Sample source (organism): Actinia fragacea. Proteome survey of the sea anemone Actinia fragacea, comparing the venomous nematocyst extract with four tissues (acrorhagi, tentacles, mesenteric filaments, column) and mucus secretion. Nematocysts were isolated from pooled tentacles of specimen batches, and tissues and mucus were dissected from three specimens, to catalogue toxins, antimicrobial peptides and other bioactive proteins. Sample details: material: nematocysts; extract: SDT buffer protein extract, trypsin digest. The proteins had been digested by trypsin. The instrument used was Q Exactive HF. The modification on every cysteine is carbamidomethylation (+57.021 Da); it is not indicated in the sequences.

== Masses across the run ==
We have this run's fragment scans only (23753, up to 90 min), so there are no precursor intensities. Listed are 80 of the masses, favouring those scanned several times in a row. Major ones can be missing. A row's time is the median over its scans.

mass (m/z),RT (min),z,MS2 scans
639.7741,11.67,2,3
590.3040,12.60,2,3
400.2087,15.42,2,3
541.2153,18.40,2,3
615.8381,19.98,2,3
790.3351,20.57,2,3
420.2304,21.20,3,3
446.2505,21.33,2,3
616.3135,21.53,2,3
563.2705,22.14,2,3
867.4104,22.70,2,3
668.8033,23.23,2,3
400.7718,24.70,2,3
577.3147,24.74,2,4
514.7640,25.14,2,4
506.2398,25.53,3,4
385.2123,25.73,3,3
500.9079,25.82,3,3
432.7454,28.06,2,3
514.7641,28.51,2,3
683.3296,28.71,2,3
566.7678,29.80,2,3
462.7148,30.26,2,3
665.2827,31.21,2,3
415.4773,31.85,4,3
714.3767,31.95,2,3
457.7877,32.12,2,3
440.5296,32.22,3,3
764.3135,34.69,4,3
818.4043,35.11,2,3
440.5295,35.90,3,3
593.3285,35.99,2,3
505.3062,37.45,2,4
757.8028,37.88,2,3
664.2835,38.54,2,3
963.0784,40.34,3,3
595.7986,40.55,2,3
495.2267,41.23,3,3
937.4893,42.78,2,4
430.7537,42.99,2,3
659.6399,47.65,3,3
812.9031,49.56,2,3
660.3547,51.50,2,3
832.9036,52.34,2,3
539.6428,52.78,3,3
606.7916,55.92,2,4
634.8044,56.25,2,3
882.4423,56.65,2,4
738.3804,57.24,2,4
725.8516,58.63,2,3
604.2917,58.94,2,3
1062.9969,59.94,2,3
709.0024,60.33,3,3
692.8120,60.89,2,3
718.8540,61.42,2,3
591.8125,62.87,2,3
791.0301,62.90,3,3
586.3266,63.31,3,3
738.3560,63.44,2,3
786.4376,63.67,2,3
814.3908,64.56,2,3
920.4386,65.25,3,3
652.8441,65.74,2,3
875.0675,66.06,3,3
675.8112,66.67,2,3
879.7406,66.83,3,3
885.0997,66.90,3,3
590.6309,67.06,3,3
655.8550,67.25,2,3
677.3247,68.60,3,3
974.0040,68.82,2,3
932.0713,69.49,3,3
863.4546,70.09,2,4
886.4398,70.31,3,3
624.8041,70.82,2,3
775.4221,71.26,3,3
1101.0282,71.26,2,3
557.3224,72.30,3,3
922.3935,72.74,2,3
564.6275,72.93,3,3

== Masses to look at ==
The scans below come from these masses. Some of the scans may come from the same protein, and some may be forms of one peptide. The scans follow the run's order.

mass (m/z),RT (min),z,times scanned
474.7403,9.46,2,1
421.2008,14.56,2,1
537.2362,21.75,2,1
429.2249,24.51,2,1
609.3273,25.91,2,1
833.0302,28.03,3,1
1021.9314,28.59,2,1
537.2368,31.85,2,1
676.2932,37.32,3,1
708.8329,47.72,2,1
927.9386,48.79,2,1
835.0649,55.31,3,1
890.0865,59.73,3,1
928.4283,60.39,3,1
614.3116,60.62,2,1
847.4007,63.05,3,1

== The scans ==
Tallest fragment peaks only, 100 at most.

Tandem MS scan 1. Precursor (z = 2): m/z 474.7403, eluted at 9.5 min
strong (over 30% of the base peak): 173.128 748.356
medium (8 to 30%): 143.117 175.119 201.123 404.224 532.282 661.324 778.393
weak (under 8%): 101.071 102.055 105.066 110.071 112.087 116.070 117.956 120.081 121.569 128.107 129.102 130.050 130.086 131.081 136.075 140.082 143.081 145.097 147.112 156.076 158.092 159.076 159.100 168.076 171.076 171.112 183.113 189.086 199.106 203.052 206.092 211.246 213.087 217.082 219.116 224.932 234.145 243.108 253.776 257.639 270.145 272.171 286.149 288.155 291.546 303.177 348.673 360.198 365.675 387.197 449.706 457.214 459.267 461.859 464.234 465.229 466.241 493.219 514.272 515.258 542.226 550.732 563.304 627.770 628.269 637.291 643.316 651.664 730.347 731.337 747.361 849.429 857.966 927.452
Interpretation: SISEQTGAR
Estimated confidence: 0.99
From: RNA-binding protein Nova-1-like isoform X1 (LOC116301726, A0A6P8IIV0, Actinia tenebrosa)
Assignments: 173.128: a2, 748.356: y7, 201.123: b2, 532.282: y5, 175.119: y1, 661.324: y6, 404.224: y4, 217.082: internal SE, 730.347: y7-H2O, 303.177: y3, 515.258: y5-NH3, 731.337: y7-NH3, 158.092: y1-NH3, 189.086: internal SE-CO, 183.113: b2-H2O, 101.071: Q immonium, 514.272: y5-H2O, 643.316: y6-H2O, 112.087: R-NH3 immonium, 102.055: E immonium, 286.149: y3-NH3, 288.155: b3, 159.076: internal TG, 365.675: y7-H2O++, 387.197: y4-NH3, 270.145: b3-H2O, 257.639: y5-H2O++, 131.081: internal TG-CO

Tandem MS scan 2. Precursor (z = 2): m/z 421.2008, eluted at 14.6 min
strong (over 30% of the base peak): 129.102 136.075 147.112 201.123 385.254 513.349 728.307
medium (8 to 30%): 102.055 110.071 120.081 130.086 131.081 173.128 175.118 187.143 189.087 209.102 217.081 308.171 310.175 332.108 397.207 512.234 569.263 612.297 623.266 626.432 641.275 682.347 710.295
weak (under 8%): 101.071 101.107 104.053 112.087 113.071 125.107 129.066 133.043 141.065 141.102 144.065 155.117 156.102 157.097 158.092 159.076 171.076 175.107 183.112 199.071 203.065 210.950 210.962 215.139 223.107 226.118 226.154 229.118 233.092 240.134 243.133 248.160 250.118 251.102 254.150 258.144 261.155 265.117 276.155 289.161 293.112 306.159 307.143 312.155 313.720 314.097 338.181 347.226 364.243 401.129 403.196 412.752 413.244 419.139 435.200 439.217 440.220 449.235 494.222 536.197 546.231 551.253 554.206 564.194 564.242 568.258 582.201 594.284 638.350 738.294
Interpretation: LSEDSYK
Estimated confidence: 0.99
From: 14-3-3-like protein (LOC116304787, A0A6P8IWK4, Actinia tenebrosa)
Assignments: 728.307: y6, 129.102: y1-H2O, 201.123: b2, 147.112: y1, 136.075: Y immonium, 641.275: y5, 173.128: a2, 397.207: y3, 310.175: y2, 512.234: y4, 130.086: y1-NH3, 332.108: internal SED, 102.055: E immonium, 710.295: y6-H2O, 623.266: y5-H2O, 419.139: internal SEDS, 183.112: b2-H2O, 312.155: b3-H2O, 314.097: internal SED-H2O, 101.107: K immonium, 494.222: y4-H2O

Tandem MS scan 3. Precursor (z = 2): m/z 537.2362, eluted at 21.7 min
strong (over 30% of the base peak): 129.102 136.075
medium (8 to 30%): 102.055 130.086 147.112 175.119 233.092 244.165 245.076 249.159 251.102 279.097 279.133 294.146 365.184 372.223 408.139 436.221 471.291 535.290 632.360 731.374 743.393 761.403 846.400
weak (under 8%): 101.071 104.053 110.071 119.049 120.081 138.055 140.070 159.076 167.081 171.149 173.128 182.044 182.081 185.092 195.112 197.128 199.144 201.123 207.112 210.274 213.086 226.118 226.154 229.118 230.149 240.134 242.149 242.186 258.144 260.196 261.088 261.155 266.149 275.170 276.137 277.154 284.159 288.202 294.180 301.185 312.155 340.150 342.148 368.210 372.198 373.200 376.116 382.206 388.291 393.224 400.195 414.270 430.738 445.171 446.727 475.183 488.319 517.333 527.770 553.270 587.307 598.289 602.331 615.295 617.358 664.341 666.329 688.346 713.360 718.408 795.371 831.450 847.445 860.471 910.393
Interpretation: YDEMVAAM(+15.99)K
Estimated confidence: 0.99
From: 14-3-3-like protein (LOC116304787, A0A6P8IWK4, Actinia tenebrosa)
Assignments: 136.075: Y immonium, 129.102: y1-H2O, 279.097: b2, 147.112: y1, 251.102: a2, 436.221: y4, 294.146: y2, 408.139: b3, 372.223: y4-CH4SO, 535.290: y5, 130.086: y1-NH3, 365.184: y3, 731.374: y7-CH4SO, 846.400: y8-CH4SO, 471.291: y5-CH4SO, 102.055: E immonium, 795.371: y7, 910.393: y8, 602.331: y6-CH4SO, 666.329: y6, 301.185: y3-CH4SO, 376.116: internal DEM, 230.149: y2-CH4SO, 261.088: b2-H2O, 242.149: internal VAA, 104.053: M immonium, 475.183: internal DEMV, 276.137: y2-H2O

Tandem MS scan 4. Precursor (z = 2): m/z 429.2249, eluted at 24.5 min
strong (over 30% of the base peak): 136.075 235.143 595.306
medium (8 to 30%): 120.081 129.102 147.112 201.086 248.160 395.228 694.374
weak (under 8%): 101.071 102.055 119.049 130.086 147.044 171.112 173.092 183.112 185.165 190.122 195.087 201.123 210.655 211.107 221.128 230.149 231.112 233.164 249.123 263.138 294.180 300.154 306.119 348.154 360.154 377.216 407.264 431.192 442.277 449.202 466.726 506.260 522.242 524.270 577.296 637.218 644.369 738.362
Interpretation: YVAEFTK
Estimated confidence: 0.99
From: 14-3-3-like protein (LOC116304787, A0A6P8IWK4, Actinia tenebrosa)
Assignments: 136.075: Y immonium, 235.143: a2, 595.306: y5, 248.160: y2, 395.228: y3, 694.374: y6, 120.081: F immonium, 147.112: y1, 129.102: y1-H2O, 201.086: internal AE, 263.138: b2, 130.086: y1-NH3, 348.154: internal AEF, 524.270: y4, 249.123: internal FT, 230.149: y2-H2O, 449.202: internal AEFT, 506.260: y4-H2O, 300.154: internal VAE, 221.128: internal FT-CO, 577.296: y5-H2O, 171.112: internal VA, 377.216: y3-H2O, 173.092: internal AE-CO, 102.055: E immonium, 231.112: internal FT-H2O

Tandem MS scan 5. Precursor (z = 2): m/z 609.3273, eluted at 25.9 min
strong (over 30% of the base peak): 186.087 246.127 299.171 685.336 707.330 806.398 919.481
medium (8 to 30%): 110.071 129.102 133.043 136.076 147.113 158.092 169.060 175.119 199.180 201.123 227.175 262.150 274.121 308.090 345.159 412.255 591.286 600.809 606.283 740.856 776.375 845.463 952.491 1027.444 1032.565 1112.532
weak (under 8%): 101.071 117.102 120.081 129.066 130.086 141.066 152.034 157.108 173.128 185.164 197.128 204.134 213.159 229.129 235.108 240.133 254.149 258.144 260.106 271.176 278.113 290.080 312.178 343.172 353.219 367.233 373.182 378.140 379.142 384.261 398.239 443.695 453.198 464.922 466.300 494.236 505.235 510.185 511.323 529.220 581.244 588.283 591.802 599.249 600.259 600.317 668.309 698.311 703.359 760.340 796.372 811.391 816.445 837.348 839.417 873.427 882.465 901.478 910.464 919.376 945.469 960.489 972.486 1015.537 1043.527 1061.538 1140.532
Interpretation: GQILVTTQDSR
Estimated confidence: 0.99
From: Uncharacterized protein LOC116292049 (LOC116292049, A0A6P8HR37, Actinia tenebrosa)
Assignments: 186.087: b2, 806.398: y7, 707.330: y6, 919.481: y8, 299.171: b3, 175.119: y1, 600.809: parent-NH3++, 1032.565: y9, 262.150: y2, 169.060: b2-NH3, 606.283: y5, 412.255: b4, 227.175: internal IL, 199.180: internal IL-CO, 201.123: internal VT, 158.092: a2, 101.071: Q immonium, 1015.537: y9-NH3, 600.317: parent-H2O++, 271.176: a3, 1043.527: b10, 213.159: internal LV, 185.164: internal LV-CO, 173.128: internal VT-CO, 157.108: y1-H2O, 384.261: a4, 505.235: y4, 511.323: b5, 901.478: y8-H2O

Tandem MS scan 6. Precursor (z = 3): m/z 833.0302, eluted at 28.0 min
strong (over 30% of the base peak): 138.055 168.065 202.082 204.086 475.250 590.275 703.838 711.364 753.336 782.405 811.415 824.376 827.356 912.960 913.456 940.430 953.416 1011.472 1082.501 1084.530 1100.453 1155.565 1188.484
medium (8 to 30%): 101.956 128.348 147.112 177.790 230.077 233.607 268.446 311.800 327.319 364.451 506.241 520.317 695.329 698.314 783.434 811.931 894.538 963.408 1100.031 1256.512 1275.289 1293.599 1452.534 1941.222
Interpretation: NDPKNEEIAANNSM(+15.99)EAYDEAQK
Estimated confidence: 0.99
From: 14-3-3-like protein (LOC116304787, A0A6P8IWK4, Actinia tenebrosa)
Assignments: 827.356: b7, 824.376: y7, 753.336: y6, 590.275: y5, 1100.453: y9, 953.416: y8, 711.364: internal PKNEEI, 202.082: a2, 1082.501: b10, 940.430: b8, 475.250: y4, 1011.472: b9, 698.314: b6, 506.241: b9++, 147.112: y1, 230.077: b2

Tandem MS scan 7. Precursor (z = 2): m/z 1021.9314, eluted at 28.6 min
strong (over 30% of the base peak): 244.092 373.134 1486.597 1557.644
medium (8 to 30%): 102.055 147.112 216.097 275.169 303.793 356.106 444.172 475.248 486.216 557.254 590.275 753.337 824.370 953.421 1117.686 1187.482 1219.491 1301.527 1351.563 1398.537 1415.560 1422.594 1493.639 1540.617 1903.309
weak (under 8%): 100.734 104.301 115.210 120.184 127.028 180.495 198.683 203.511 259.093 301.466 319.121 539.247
Compared with scan 6, the neutral mass is about 454.22 Da lighter. Shared peaks include that scan's y1, y4, y5, y6, y7 and y8. Moved by the same mass: that scan's b6 to 244.092 (b2 here), b7 to 373.134 (b3 here), b8 to 486.216 (b4 here), b9 to 557.254 (b5 here).
Interpretation: NEEIAANNSM(+15.99)EAYDEAQK
Estimated confidence: 0.99
From: 14-3-3-like protein (LOC116304787, A0A6P8IWK4, Actinia tenebrosa)
Assignments: 373.134: b3, 244.092: b2, 1557.644: y14, 1486.597: y13, 590.275: y5, 753.337: y6, 486.216: b4, 1351.563: y12-CH4SO, 1415.560: y12, 1493.639: y14-CH4SO, 475.248: y4, 824.370: y7, 1187.482: y10, 1301.527: y11, 557.254: b5, 102.055: E immonium, 1540.617: y14-NH3, 356.106: b3-NH3, 1398.537: y12-NH3, 1219.491: b11, 953.421: y8, 216.097: a2, 147.112: y1, 275.169: y2, 444.172: internal DEAQ, 539.247: b5-H2O, 259.093: internal EE

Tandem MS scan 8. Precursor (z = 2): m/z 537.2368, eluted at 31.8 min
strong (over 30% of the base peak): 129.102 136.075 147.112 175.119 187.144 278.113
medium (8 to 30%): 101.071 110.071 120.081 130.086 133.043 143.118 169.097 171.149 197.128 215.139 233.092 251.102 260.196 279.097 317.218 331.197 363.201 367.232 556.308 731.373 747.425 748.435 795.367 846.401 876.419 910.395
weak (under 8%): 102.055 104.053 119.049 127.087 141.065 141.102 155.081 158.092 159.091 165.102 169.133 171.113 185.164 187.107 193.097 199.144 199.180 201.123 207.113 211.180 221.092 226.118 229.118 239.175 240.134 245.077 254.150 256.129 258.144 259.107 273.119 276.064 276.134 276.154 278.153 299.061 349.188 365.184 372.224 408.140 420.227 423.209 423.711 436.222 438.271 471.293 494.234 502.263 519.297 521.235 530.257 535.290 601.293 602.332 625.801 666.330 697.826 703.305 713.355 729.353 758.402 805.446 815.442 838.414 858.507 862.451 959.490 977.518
Same precursor as scan 3, but 10 min later. A modification may sit on another residue here, which would move the fragments between the two sites. The peaks in common include that scan's b2, b3, y1, y6, y7 and y8.
Interpretation: YDEM(+15.99)VAAMK
Estimated confidence: 0.80
Could also be: YDEMVAAM(+15.99)K (0.15)
From: 14-3-3-like protein (LOC116304787, A0A6P8IWK4, Actinia tenebrosa)
Assignments (top candidate): 136.075: Y immonium, 129.102: y1-H2O, 147.112: y1, 130.086: y1-NH3, 846.401: y8-CH4SO, 279.097: b2, 251.102: a2, 910.395: y8, 795.367: y7, 731.373: y7-CH4SO, 420.227: y4, 519.297: y5, 104.053: M immonium, 102.055: E immonium, 666.330: y6, 408.140: b3, 349.188: y3, 502.263: y5-NH3, 602.332: y6-CH4SO, 278.153: y2

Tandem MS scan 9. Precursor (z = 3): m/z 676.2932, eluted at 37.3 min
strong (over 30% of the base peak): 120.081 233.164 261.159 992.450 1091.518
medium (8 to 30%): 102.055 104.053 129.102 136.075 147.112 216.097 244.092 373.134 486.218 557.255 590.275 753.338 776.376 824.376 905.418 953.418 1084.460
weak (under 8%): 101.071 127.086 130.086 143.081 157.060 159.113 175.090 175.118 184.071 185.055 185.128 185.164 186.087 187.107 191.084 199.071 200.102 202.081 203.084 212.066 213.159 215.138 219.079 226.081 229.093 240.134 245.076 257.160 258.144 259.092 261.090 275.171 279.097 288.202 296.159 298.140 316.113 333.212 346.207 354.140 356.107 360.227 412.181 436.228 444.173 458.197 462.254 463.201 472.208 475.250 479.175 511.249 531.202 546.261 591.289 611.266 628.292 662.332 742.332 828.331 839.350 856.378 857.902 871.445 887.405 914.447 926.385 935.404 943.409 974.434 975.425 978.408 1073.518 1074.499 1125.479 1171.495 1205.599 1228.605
Relative to scan 7, this peptide measures about 15.99 Da lighter. The peaks in common include that scan's b5, y1, y2, y4, y5, y6, y7 and y8. Moved by the same mass: scan 7's y10 to 1171.495.
Interpretation: NEEIAANNSMEAYDEAQK
Estimated confidence: 0.99
From: 14-3-3-like protein (LOC116304787, A0A6P8IWK4, Actinia tenebrosa)
Assignments: 953.418: y8, 824.376: y7, 244.092: b2, 753.338: y6, 373.134: b3, 104.053: M immonium, 590.275: y5, 1084.460: y9, 136.075: Y immonium, 129.102: y1-H2O, 147.112: y1, 557.255: b5, 216.097: a2, 486.218: b4, 102.055: E immonium, 475.250: y4, 346.207: y3, 275.171: y2, 226.081: b2-H2O, 258.144: y2-NH3, 935.404: y8-H2O, 479.175: internal EAYD, 926.385: b9-NH3, 444.173: internal DEAQ, 130.086: y1-NH3, 943.409: b9, 257.160: y2-H2O, 628.292: b6, 1171.495: y10, 356.107: b3-NH3, 316.113: internal DEA, 856.378: b8, 611.266: b6-NH3, 742.332: b7, 101.071: Q immonium, 839.350: b8-NH3
Probably mixed in: FIVSENAEESVK, charge 2, m/z 676.34; its peaks: 261.159: b2, 333.212: y3, 360.227: b3, 462.254: y4, 662.332: y6, 776.376: y7, 905.418: y8, 992.450: y9, 1091.518: y10

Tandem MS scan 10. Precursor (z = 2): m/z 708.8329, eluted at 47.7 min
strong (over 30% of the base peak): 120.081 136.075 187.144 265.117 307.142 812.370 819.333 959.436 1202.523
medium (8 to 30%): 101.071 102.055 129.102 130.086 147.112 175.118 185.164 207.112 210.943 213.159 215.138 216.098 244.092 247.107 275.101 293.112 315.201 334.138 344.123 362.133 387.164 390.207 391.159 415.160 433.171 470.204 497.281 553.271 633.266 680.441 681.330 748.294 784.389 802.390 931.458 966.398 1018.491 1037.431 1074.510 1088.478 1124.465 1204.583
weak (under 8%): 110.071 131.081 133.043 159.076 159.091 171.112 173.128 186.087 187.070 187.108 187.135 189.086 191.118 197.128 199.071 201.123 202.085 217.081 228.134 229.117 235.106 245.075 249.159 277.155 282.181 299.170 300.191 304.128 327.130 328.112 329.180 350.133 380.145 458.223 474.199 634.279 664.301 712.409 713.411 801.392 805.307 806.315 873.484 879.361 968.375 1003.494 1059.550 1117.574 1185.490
Interpretation: TINEFMQYSGAR
Estimated confidence: 0.99
From: RNA-binding protein Nova-1-like isoform X1 (LOC116301726, A0A6P8IIV0, Actinia tenebrosa)
Assignments: 187.144: a2, 1202.523: y10, 136.075: Y immonium, 959.436: y8, 812.370: y7, 120.081: F immonium, 681.330: y6, 215.138: b2, 553.271: y5, 1088.478: y9, 175.118: y1, 101.071: Q immonium, 216.098: internal SGA, 390.207: y4, 391.159: internal NEF, 102.055: E immonium, 329.180: b3, 458.223: b4, 1185.490: y10-NH3, 664.301: y6-NH3, 197.128: b2-H2O

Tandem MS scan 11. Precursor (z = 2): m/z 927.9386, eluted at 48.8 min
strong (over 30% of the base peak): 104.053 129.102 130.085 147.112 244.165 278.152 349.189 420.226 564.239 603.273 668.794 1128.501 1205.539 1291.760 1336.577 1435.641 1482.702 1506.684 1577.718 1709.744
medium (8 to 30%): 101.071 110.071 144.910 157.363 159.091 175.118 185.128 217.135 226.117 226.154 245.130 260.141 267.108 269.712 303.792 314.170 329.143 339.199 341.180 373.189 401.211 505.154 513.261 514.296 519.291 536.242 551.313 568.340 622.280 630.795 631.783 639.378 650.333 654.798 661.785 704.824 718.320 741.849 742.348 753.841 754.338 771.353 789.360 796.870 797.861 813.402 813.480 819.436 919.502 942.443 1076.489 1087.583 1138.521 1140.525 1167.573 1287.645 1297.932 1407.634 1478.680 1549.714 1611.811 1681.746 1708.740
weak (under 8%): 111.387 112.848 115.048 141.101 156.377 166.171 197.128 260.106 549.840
Interpretation: LAEQAERYDEMVAAMK
Estimated confidence: 0.99
From: 14-3-3-like protein (LOC116304787, A0A6P8IWK4, Actinia tenebrosa)
Assignments: 278.152: y2, 147.112: y1, 603.273: b10++, 1205.539: b10, 420.226: y4, 1577.718: b14, 349.189: y3, 1336.577: b11, 104.053: M immonium, 129.102: y1-H2O, 668.794: b11++, 1435.641: b12, 564.239: internal ERYD, 1506.684: b13, 130.085: y1-NH3, 1076.489: b9, 1549.714: a14, 101.071: Q immonium, 718.320: b12++, 754.338: b13++ iso1, 260.141: y2-H2O, 329.143: internal AEQ, 789.360: b14++, 650.333: y6, 1478.680: a13, 753.841: b13++, 373.189: internal MVAA, 513.261: b5, 771.353: y13++, 185.128: b2, 314.170: b3, 519.291: y5

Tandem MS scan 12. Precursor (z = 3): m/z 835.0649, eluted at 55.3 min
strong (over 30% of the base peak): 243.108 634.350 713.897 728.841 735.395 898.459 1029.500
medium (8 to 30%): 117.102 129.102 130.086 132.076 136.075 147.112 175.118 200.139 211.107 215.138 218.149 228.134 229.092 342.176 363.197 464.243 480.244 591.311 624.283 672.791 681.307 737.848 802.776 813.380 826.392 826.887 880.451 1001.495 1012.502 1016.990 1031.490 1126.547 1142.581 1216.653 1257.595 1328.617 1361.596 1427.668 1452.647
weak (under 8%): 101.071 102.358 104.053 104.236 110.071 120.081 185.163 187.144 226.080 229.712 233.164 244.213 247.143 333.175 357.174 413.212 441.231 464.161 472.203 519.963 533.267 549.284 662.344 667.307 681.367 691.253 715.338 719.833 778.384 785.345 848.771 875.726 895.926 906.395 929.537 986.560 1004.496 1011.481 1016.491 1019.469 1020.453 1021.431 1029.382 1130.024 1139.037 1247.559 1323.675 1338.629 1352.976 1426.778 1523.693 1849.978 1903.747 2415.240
Interpretation: VQEDPEHALNNNIMYTGLTTSR
Estimated confidence: 0.99
From: RNA-binding protein Nova-1-like isoform X1 (LOC116301726, A0A6P8IIV0, Actinia tenebrosa)
Assignments: 1029.500: y9, 898.459: y8, 728.841: b13-H2O++, 735.395: y7, 634.350: y6, 228.134: b2, 681.307: b12++, 1361.596: b12, 215.138: internal LT, 136.075: Y immonium, 464.243: y4, 737.848: b13++, 1142.581: y10, 211.107: b2-NH3, 342.176: internal LNN, 672.791: b12-NH3++, 624.283: b11++, 175.118: y1, 229.092: internal NN, 363.197: y3, 880.451: y8-H2O, 200.139: a2, 1016.990: y18++ iso1, 413.212: internal ALNN, 472.203: b4, 187.144: internal LT-CO, 101.071: Q immonium, 1130.024: y20-NH3++, 906.395: b8, 1011.481: y9-H2O, 1247.559: b11, 357.174: b3, 1019.469: b9, 1016.491: y18++, 104.053: M immonium, 110.071: H immonium

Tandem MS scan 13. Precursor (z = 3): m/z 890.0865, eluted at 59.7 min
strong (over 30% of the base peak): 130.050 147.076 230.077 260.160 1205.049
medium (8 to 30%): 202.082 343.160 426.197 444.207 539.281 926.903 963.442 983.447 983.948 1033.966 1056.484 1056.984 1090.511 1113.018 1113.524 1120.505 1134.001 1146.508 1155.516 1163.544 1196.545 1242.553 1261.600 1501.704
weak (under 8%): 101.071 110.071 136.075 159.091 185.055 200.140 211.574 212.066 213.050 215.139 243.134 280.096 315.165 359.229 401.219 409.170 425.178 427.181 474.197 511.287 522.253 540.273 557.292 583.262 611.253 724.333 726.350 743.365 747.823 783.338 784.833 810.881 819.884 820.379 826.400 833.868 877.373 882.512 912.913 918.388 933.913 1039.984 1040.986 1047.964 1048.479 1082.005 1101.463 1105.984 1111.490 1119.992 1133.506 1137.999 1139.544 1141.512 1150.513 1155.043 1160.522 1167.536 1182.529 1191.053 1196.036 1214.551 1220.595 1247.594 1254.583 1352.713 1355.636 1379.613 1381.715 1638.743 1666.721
Interpretation: DNLTLWTADHPSEEADRGETAVLQ
Estimated confidence: 0.99
From: 14-3-3-like protein (LOC116304787, A0A6P8IWK4, Actinia tenebrosa)
Assignments: 147.076: y1, 230.077: b2, 260.160: y2, 130.050: y1-NH3, 1205.049: b22++, 426.197: b4-H2O, 1155.516: b21++, 1056.984: y19++ iso1, 1501.704: y14, 1056.484: y19++, 444.207: b4, 1113.524: y20++ iso1, 343.160: b3, 1163.544: y21++, 1261.600: b23++, 539.281: b5-H2O, 963.442: y18++, 1196.545: b22-NH3++, 1113.018: y20++, 1146.508: b21-H2O++, 202.082: a2, 243.134: y2-NH3, 1167.536: b10, 315.165: a3, 427.181: b4-NH3, 1119.992: b20++, 1047.964: y19-NH3++, 110.071: H immonium, 820.379: y15++ iso1, 1196.036: b22-H2O++, 474.197: internal WTAD, 215.139: internal LT, 1150.513: b10-NH3, 557.292: b5, 819.884: y15++, 213.050: b2-NH3, 212.066: b2-H2O, 1111.490: b20-NH3++, 159.091: W immonium, 912.913: y17++, 101.071: Q immonium, 743.365: b6, 810.881: y15-H2O++, 1155.043: y21-NH3++, 726.350: b6-NH3, 1139.544: a10, 359.229: y3, 425.178: internal TADH, 401.219: internal TLW, 826.400: b7-H2O

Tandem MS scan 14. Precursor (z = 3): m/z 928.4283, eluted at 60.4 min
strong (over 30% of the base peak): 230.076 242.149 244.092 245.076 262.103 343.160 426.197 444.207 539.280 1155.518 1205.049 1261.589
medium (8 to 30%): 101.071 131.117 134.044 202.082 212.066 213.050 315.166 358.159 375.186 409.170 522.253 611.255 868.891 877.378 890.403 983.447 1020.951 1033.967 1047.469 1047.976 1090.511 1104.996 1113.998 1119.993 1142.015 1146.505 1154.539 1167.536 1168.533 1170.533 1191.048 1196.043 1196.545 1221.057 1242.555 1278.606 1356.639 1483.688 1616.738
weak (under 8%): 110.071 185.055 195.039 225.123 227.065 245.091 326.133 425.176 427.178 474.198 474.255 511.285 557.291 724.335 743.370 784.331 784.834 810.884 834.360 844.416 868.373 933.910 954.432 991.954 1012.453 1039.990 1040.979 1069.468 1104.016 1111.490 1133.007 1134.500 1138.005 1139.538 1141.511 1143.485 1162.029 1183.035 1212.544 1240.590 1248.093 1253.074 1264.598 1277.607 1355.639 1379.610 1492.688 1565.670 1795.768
Relative to scan 13, the neutral mass is about 115.03 Da heavier. Shared peaks include scan 13's b4, b5, b6, b10, b20++, b21++, b22++ and b23++. Moved by the same mass, divided by the ion's charge: scan 13's y1 to 262.103 (y2 here), y2 to 375.186 (y3 here), y3 to 474.255 (y4 here), y14 to 1616.738 (y15 here), y18++ to 1020.951 (y19++ here).
Interpretation: DNLTLWTADHPSEEADRGETAVLQD
Estimated confidence: 0.99
From: 14-3-3-like protein (LOC116304787, A0A6P8IWK4, Actinia tenebrosa)
Assignments: 230.076: b2, 1205.049: b22++, 245.076: y2-NH3, 242.149: internal LQ, 262.103: y2, 244.092: y2-H2O, 1155.518: b21++, 426.197: b4-H2O, 1261.589: b23++, 343.160: b3, 444.207: b4, 539.280: b5-H2O, 375.186: y3, 1113.998: y20++, 1616.738: y15, 1196.545: b22-NH3++, 101.071: Q immonium, 1146.505: b21-H2O++, 1119.993: b20++, 1221.057: y22++, 1020.951: y19++, 1196.043: b22-H2O++, 1170.533: y21++, 358.159: y3-NH3, 134.044: y1, 315.166: a3, 1104.996: y20-H2O++, 213.050: b2-NH3, 1168.533: b10 iso1, 202.082: a2, 868.891: y16-NH3++, 1167.536: b10, 212.066: b2-H2O, 557.291: b5, 425.176: internal TADH, 427.178: b4-NH3, 1069.468: b19++, 1139.538: a10, 1277.607: y23++, 1212.544: y22-NH3++, 1012.453: y19-NH3++, 1111.490: b20-NH3++, 743.370: b6, 110.071: H immonium, 326.133: b3-NH3, 1795.768: b16, 1264.598: b11, 1253.074: b23-NH3++, 474.198: internal WTAD, 1162.029: y21-NH3++, 844.416: b7, 474.255: y4

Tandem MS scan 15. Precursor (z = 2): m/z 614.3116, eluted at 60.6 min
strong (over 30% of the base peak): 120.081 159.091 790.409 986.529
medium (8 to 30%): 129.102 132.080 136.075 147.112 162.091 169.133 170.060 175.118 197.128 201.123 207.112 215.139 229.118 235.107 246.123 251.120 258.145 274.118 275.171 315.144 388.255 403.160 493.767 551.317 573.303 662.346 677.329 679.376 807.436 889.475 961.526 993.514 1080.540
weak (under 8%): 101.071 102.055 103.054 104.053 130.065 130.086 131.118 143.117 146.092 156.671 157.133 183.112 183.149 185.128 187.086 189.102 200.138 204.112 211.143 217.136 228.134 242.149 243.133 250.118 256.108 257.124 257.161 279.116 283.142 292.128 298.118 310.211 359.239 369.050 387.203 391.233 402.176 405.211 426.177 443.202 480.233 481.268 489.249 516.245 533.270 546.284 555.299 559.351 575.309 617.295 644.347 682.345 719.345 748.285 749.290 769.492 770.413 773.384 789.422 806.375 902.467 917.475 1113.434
Interpretation: FSWQQYLQK
Estimated confidence: 0.99
From: Uncharacterized protein LOC116292049 (LOC116292049, A0A6P8HR37, Actinia tenebrosa)
Assignments: 120.081: F immonium, 159.091: W immonium, 790.409: y6-NH3, 207.112: a2, 136.075: Y immonium, 807.436: y6, 679.376: y5, 147.112: y1, 129.102: y1-H2O, 993.514: y7, 388.255: y3, 1080.540: y8, 275.171: y2, 551.317: y4, 235.107: b2, 246.123: internal SW-CO, 258.145: y2-NH3, 662.346: y5-NH3, 274.118: internal SW, 315.144: internal WQ, 101.071: Q immonium, 130.086: y1-NH3, 257.161: y2-H2O, 292.128: internal QY, 242.149: internal LQ, 533.270: internal QQYL, 405.211: internal QYL, 257.124: internal QQ, 402.176: internal SWQ, 443.202: internal WQQ, 256.108: internal SW-H2O

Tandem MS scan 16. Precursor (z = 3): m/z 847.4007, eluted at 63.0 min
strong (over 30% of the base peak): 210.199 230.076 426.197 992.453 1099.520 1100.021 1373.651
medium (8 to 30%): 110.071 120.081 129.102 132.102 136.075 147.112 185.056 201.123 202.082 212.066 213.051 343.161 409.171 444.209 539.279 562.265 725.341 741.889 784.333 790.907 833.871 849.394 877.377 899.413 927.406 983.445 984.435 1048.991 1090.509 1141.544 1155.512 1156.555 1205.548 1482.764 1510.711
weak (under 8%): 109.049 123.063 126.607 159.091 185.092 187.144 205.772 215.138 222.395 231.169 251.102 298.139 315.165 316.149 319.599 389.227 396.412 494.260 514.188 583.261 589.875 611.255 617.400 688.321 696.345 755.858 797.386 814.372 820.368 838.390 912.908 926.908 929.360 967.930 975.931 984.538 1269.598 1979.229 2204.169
Relative to scan 13, the neutral mass is about 128.06 Da lighter. Recurring here: that scan's b2, b3, b4 and b21++. Shifted by that mass, divided by the ion's charge: scan 13's y2 to 132.102 (y1 here), y3 to 231.169 (y2 here), y14 to 1373.651 (y13 here), y15++ to 755.858 (y14++ here), y18++ to 899.413 (y17++ here).
Interpretation: DNLTLWTADHPSEEADRGETAVL
Estimated confidence: 0.90
From: 14-3-3-like protein (LOC116304787, A0A6P8IWK4, Actinia tenebrosa)
Assignments: 230.076: b2, 1373.651: y13, 992.453: y18++, 1100.021: y20++ iso1, 426.197: b4-H2O, 1099.520: y20++, 343.161: b3, 444.209: b4, 1048.991: y19++, 899.413: y17++, 132.102: y1, 212.066: b2-H2O, 983.445: y18-H2O++, 1090.509: y20-H2O++, 1155.512: b21++, 202.082: a2, 1510.711: y14, 110.071: H immonium, 213.051: b2-NH3, 539.279: b5-H2O, 315.165: a3, 185.092: internal PS, 215.138: internal LT, 755.858: y14++, 159.091: W immonium, 231.169: y2, 187.144: internal LT-CO, 967.930: b17-NH3++

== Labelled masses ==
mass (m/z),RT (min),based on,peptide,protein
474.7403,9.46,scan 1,SISEQTGAR,RNA-binding protein Nova-1-like isoform X1 (A0A6P8IIV0)
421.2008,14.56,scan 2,LSEDSYK,14-3-3-like protein (A0A6P8IWK4)
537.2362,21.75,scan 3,YDEMVAAM(+15.99)K,14-3-3-like protein (A0A6P8IWK4)
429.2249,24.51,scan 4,YVAEFTK,14-3-3-like protein (A0A6P8IWK4)
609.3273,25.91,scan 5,GQILVTTQDSR,Uncharacterized protein LOC116292049 (A0A6P8HR37)
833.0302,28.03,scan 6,NDPKNEEIAANNSM(+15.99)EAYDEAQK,14-3-3-like protein (A0A6P8IWK4)
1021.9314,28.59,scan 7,NEEIAANNSM(+15.99)EAYDEAQK,14-3-3-like protein (A0A6P8IWK4)
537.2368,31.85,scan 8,YDEM(+15.99)VAAMK (site uncertain),14-3-3-like protein (A0A6P8IWK4)
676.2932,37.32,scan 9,NEEIAANNSMEAYDEAQK,14-3-3-like protein (A0A6P8IWK4)
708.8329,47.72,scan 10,TINEFMQYSGAR,RNA-binding protein Nova-1-like isoform X1 (A0A6P8IIV0)
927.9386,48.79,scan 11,LAEQAERYDEMVAAMK,14-3-3-like protein (A0A6P8IWK4)
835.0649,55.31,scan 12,VQEDPEHALNNNIMYTGLTTSR,RNA-binding protein Nova-1-like isoform X1 (A0A6P8IIV0)
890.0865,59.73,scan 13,DNLTLWTADHPSEEADRGETAVLQ,14-3-3-like protein (A0A6P8IWK4)
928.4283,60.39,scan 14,DNLTLWTADHPSEEADRGETAVLQD,14-3-3-like protein (A0A6P8IWK4)
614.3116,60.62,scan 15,FSWQQYLQK,Uncharacterized protein LOC116292049 (A0A6P8HR37)
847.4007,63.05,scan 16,DNLTLWTADHPSEEADRGETAVL,14-3-3-like protein (A0A6P8IWK4)

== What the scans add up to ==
- Scans 1, 10 and 12: 3 peptides of RNA-binding protein Nova-1-like isoform X1 (LOC116301726, A0A6P8IIV0, Actinia tenebrosa). These scans cover residues 166-174, 211-232 and 330-341 of its 394 residues.
- Scans 2, 3, 4, 6, 7, 8, 9, 11, 13, 14 and 16: 9 peptides of 14-3-3-like protein (LOC116304787, A0A6P8IWK4, Actinia tenebrosa). These scans cover residues 13-28, 132-160, 212-218 and 229-253 of its 260 residues.
- Scans 5 and 15: 2 peptides of Uncharacterized protein LOC116292049 (LOC116292049, A0A6P8HR37, Actinia tenebrosa). These scans cover residues 318-328 and 398-406 of its 525 residues.